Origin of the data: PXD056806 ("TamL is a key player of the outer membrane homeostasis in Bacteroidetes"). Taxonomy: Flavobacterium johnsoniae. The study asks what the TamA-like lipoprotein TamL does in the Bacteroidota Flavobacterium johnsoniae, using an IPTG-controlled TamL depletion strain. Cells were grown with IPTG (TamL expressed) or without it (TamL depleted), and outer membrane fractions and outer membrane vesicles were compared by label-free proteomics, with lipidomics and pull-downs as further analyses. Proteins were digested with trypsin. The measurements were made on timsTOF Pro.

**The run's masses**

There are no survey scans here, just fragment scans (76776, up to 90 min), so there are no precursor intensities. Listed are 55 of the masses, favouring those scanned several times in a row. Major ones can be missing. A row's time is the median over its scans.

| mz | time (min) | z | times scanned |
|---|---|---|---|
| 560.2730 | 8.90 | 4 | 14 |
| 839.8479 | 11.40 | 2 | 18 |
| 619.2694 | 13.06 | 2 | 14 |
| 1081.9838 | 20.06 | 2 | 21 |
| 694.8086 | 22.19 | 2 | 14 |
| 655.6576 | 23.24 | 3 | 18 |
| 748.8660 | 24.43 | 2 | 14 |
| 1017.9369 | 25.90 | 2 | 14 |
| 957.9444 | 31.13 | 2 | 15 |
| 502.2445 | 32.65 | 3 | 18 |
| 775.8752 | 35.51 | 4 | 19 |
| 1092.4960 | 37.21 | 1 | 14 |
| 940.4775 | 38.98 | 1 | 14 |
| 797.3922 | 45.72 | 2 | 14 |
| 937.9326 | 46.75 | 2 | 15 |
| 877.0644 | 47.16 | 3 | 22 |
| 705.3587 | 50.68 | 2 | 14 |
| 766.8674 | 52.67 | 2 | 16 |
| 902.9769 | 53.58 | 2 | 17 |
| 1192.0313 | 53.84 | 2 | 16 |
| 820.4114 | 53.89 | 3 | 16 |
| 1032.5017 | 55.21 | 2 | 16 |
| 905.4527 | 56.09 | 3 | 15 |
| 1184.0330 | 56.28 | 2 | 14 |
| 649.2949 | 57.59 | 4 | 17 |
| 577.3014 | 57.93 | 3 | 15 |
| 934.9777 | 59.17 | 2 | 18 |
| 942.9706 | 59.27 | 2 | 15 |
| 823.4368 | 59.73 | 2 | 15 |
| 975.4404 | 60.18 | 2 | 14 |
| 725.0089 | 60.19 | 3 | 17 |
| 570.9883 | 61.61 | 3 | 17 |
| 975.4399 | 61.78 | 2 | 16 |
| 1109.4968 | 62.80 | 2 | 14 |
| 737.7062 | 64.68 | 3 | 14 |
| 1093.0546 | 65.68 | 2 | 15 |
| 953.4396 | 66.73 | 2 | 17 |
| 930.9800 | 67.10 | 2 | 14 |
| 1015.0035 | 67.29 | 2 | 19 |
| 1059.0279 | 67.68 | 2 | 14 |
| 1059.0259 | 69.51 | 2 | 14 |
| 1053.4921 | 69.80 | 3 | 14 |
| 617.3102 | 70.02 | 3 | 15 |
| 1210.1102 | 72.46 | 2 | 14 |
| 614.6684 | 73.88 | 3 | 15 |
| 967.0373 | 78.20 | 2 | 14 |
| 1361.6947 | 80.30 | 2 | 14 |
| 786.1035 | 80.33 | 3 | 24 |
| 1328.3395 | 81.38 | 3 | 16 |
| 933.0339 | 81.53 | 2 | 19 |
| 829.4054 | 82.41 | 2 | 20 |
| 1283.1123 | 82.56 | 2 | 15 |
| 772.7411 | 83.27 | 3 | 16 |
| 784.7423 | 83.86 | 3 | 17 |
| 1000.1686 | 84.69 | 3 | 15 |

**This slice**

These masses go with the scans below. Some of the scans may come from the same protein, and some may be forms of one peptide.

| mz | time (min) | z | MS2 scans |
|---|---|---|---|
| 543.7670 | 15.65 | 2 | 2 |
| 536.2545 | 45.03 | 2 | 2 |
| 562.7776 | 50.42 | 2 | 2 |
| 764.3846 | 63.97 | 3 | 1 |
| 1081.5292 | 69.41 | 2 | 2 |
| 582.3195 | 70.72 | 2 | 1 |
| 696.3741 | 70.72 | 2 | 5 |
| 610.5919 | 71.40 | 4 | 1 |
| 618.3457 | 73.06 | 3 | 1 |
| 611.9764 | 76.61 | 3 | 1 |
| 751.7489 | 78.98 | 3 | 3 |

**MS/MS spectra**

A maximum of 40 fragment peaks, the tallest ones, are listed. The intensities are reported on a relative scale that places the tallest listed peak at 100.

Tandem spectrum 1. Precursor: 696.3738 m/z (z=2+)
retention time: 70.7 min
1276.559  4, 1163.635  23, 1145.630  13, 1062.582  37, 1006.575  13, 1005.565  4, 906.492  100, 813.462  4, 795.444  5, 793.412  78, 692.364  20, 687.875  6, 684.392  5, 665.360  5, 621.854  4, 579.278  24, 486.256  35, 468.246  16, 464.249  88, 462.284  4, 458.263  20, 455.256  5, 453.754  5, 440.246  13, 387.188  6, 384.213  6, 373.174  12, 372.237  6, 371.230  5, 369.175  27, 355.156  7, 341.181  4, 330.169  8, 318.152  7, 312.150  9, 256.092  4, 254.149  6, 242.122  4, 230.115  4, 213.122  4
Assignments:
464.249: y4+
579.278: y5+ +D
692.364: y6+ +I
793.412: y7+ +T
906.492: y8+ +I
453.754: y8++
1005.565: y9+ +V
1062.582: y10+ +G
1163.635: y11+ +T
330.169: b3+ +DLT
387.188: b4+ +G
486.256: b5+ +V
813.462: b8+ +ITI
1145.630: y11-H2O+
369.175: b4-H2O+
468.246: b5-H2O+
458.263: a5+
371.230: internal LTGV
Proposed peptide: DLTGVITIDPGYK
How sure: 0.99

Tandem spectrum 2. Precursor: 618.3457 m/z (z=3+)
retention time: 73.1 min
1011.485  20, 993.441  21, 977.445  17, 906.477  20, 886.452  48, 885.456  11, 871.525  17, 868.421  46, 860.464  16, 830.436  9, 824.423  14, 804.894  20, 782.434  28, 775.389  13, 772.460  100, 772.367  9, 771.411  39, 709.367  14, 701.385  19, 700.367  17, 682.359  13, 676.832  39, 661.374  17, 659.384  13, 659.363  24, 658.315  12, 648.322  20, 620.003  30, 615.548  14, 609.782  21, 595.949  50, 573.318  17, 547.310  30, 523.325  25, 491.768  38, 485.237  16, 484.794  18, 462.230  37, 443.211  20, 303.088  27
Assignments:
659.363: y6+
772.460: y7+ +I
871.525: y8+ +V
484.794: y9++ +P
700.367: b7+
771.411: b8+ +A
885.456: b9+ +N
682.359: b7-H2O+
868.421: b9-NH3+
523.325: internal PVIVN
Proposed peptide: LPTGPYAANPVIVNALDK
How sure: 0.90

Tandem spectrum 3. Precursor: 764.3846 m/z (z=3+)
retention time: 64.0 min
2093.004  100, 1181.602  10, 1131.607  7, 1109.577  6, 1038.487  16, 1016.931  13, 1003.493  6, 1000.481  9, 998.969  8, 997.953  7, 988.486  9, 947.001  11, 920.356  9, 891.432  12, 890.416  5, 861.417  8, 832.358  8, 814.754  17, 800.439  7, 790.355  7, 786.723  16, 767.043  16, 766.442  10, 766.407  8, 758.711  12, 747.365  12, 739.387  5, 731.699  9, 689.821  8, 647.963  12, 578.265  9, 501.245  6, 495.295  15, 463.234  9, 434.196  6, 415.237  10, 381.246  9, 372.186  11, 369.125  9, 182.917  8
Assignments:
689.821: y11++
861.417: y14++ +MVI
2093.004: y18+
800.439: b8+
1038.487: y18-NH3++
381.246: b4-H2O+
495.295: b5-H2O+
758.711: prec-NH3+++
372.186: internal VTNG
Proposed peptide: VVVTNGMVIPNYSKPDDWEK
How sure: 0.60
Lower-ranked matches: something unlisted [0.40]

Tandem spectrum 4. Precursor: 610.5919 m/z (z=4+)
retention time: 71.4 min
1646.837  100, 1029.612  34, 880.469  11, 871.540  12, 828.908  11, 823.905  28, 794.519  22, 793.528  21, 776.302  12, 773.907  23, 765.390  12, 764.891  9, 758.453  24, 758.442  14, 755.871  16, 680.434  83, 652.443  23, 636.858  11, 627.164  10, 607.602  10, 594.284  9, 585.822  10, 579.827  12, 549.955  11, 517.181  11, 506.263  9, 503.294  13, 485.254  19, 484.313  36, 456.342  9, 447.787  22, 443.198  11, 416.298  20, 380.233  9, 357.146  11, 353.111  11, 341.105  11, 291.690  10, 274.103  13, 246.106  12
Assignments:
416.298: y3+ +KLR
758.453: y6+ +DIN
871.540: y7+ +I
1029.612: y9+ +SA
579.827: y10++ +E
1646.837: y15+
880.469: y16++ +I
484.313: b4+
680.434: b6+ +PV
447.787: b8++ +IT
764.891: y14-NH3++
652.443: a6+
274.103: internal GSE
765.390: y14-NH3++ 13C
Proposed peptide: KIELPVITGSENESAIDINKLR
How sure: 0.90

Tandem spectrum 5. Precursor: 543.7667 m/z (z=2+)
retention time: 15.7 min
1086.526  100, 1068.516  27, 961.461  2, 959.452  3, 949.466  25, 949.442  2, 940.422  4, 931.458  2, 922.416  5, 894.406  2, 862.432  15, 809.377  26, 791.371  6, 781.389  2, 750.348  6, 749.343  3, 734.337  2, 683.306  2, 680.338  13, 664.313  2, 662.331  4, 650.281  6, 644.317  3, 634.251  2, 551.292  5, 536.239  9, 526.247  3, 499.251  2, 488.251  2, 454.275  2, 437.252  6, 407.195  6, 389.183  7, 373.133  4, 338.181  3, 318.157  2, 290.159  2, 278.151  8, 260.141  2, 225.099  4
Assignments:
278.151: y2+ +MK
407.195: y3+ +E
536.239: y4+ +E
650.281: y5+ +N
749.343: y6+ +V
862.432: y7+ +L
949.466: y8+ +S
225.099: b2+ +HS
338.181: b3+ +L
437.252: b4+ +V
551.292: b5+ +N
680.338: b6+ +E
809.377: b7+ +E
940.422: b8+ +M
260.141: y2-H2O+
389.183: y3-H2O+
931.458: y8-H2O+
662.331: b6-H2O+
791.371: b7-H2O+
922.416: b8-H2O+
1086.526: prec+
373.133: internal NEE
Proposed peptide: HSLVNEEMK
How sure: 0.99

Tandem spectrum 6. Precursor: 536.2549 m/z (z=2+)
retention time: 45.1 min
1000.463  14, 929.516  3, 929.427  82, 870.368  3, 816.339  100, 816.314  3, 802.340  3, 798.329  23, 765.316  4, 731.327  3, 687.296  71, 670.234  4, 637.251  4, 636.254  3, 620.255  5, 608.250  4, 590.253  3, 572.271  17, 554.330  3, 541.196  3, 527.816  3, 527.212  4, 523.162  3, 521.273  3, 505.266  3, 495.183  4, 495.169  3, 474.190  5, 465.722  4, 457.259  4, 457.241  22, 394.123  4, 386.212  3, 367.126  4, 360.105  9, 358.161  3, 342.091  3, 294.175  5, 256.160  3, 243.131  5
Assignments:
294.175: y2+ +FK
457.241: y3+ +Y
572.271: y4+ +D
687.296: y5+ +D
816.339: y6+ +E
929.427: y7+ +L
1000.463: y8+ +A
798.329: y6-H2O+
243.131: internal LE
342.091: internal EDD-H2O
358.161: internal LED
360.105: internal EDD
394.123: internal DDY
523.162: internal EDDY
Proposed peptide: AALEDDYFK
How sure: 0.99

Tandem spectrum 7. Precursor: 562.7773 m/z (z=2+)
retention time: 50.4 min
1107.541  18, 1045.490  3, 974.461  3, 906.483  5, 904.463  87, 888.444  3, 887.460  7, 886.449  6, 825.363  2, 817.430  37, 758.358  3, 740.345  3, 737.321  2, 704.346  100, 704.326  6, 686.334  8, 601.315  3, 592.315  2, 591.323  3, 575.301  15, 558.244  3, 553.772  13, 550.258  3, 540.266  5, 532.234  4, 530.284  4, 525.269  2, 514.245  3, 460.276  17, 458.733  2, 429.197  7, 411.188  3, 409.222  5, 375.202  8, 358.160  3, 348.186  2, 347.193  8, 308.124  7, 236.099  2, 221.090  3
Assignments:
347.193: y3+ +AEK
460.276: y4+ +L
575.301: y5+ +D
704.346: y6+ +E
817.430: y7+ +I
409.222: y7++
904.463: y8+ +S
221.090: b2+ +GY
308.124: b3+ +S
550.258: b5+ +IE
686.334: y6-H2O+
886.449: y8-H2O+
525.269: y9-H2O++
532.234: b5-H2O+
553.772: prec-H2O++
358.160: internal IED
429.197: internal EDLA
887.460: y8-H2O+ 13C
Proposed peptide: GYSIEDLAEK
How sure: 0.99

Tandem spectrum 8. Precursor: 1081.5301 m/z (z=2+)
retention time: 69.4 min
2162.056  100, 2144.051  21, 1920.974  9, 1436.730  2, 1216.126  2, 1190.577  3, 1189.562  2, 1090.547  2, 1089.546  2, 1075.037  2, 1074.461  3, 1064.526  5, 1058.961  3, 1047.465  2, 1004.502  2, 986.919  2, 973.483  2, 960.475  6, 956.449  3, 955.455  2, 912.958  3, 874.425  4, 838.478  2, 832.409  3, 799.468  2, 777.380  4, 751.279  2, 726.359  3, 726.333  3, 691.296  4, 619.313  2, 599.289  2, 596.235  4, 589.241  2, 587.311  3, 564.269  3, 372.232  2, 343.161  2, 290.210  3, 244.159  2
Assignments:
587.311: y6+
832.409: y9+ +GGM
1089.546: y12+ +SGL
1190.577: y13+ +T
1436.730: y15+ +FV
960.475: y20++
726.333: b7+
596.235: b6-NH3+
955.455: b9-NH3+
2162.056: prec+
1090.547: y12+ 13C
Proposed peptide: QNPEGSLFVTSGLGGMSGAQPK
How sure: 0.90

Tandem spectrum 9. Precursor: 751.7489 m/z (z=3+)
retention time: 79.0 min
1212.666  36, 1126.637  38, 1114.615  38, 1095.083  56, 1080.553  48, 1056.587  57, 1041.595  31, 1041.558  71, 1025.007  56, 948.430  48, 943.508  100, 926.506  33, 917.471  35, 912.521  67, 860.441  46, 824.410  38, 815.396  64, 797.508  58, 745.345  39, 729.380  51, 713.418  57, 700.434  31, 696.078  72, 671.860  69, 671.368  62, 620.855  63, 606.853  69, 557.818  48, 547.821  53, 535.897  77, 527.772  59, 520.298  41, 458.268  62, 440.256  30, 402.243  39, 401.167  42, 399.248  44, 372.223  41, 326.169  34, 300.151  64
Assignments:
700.434: y6+
399.248: y7++ +P
912.521: y8+ +D
1041.558: y9+ +E
372.223: b4+
713.418: b7+ +EVL
943.508: b9+ +ET
1056.587: b10+ +L
1212.666: b12+ +GV
606.853: b12++
671.368: b13++ +E
326.169: internal DPI
401.167: internal GVED
Proposed peptide: KAATEVLETLGVEDPILDIAR
How sure: 0.90

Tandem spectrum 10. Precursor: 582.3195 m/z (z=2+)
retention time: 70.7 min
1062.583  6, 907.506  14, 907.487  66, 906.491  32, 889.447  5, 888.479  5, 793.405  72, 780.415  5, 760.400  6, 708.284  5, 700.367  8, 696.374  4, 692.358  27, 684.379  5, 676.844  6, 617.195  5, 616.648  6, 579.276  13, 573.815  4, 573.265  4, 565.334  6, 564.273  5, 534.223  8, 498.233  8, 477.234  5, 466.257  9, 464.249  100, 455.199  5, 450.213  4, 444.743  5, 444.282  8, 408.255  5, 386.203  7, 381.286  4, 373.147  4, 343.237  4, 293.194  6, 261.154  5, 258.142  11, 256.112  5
Against scan 1, this peptide measures about 228.11 Da lighter. The peaks in common include that scan's y4+, y5+, y6+, y7+, y8+ and y10+. Moved by the same mass: scan 1's b5+ to 258.142 (b3+ here).
Assignments:
464.249: y4+
579.276: y5+ +D
692.358: y6+ +I
793.405: y7+ +T
906.491: y8+ +I
1062.583: y10+ +GV
258.142: b3+ +TGV
888.479: y8-H2O+
444.743: y8-H2O++
Proposed peptide: TGVITIDPGYK
How sure: 0.99

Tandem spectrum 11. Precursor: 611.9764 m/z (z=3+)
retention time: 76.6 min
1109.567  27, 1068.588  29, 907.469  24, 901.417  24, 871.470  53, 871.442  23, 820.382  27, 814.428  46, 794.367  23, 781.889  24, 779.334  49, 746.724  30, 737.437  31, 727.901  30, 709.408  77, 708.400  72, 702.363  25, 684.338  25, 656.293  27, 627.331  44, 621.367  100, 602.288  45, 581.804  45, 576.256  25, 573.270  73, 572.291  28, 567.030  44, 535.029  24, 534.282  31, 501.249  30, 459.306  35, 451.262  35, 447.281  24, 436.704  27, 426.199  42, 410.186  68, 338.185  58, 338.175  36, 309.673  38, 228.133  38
Assignments:
338.185: y2+ +YR
451.262: y3+ +I
621.367: y5+ +GI
708.400: y6+ +S
871.470: y7+ +Y
228.133: b2+ +NL
602.288: b5+ +YPN
501.249: y8-NH3++
684.338: b6-NH3+
426.199: internal PNVD
Proposed peptide: NLYPNVDFYSGIIYR
How sure: 0.99

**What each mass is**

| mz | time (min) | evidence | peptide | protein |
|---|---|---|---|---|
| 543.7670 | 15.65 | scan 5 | HSLVNEEMK | Citrate synthase (A0A1M5L6G4) |
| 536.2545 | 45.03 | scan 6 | AALEDDYFK | Citrate synthase (A0A1M5L6G4) |
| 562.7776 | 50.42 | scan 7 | GYSIEDLAEK | Citrate synthase (A0A1M5L6G4) |
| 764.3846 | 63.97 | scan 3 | VVVTNGMVIPNYSKPDDWEK (uncertain) | hutU, if the peptide is right |
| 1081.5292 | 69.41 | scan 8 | QNPEGSLFVTSGLGGMSGAQPK | hutU |
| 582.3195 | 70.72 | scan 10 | TGVITIDPGYK | Citrate synthase (A0A1M5L6G4) |
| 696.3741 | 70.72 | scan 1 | DLTGVITIDPGYK | Citrate synthase (A0A1M5L6G4) |
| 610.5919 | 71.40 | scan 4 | KIELPVITGSENESAIDINKLR | Citrate synthase (A0A1M5L6G4) |
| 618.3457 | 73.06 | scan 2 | LPTGPYAANPVIVNALDK | Citrate synthase (A0A1M5L6G4) |
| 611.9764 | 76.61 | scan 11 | NLYPNVDFYSGIIYR | Citrate synthase (A0A1M5L6G4) |
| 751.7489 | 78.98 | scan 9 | KAATEVLETLGVEDPILDIAR | Citrate synthase (A0A1M5L6G4) |

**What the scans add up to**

- Scans 1, 2, 4, 5, 6, 7, 9, 10 and 11: 9 peptides of Citrate synthase (SAMN05444388_103357, A0A1M5L6G4). These scans cover residues 13-47, 70-79, 110-118, 204-221, 321-341, 346-354 and 357-371 of its 425 residues.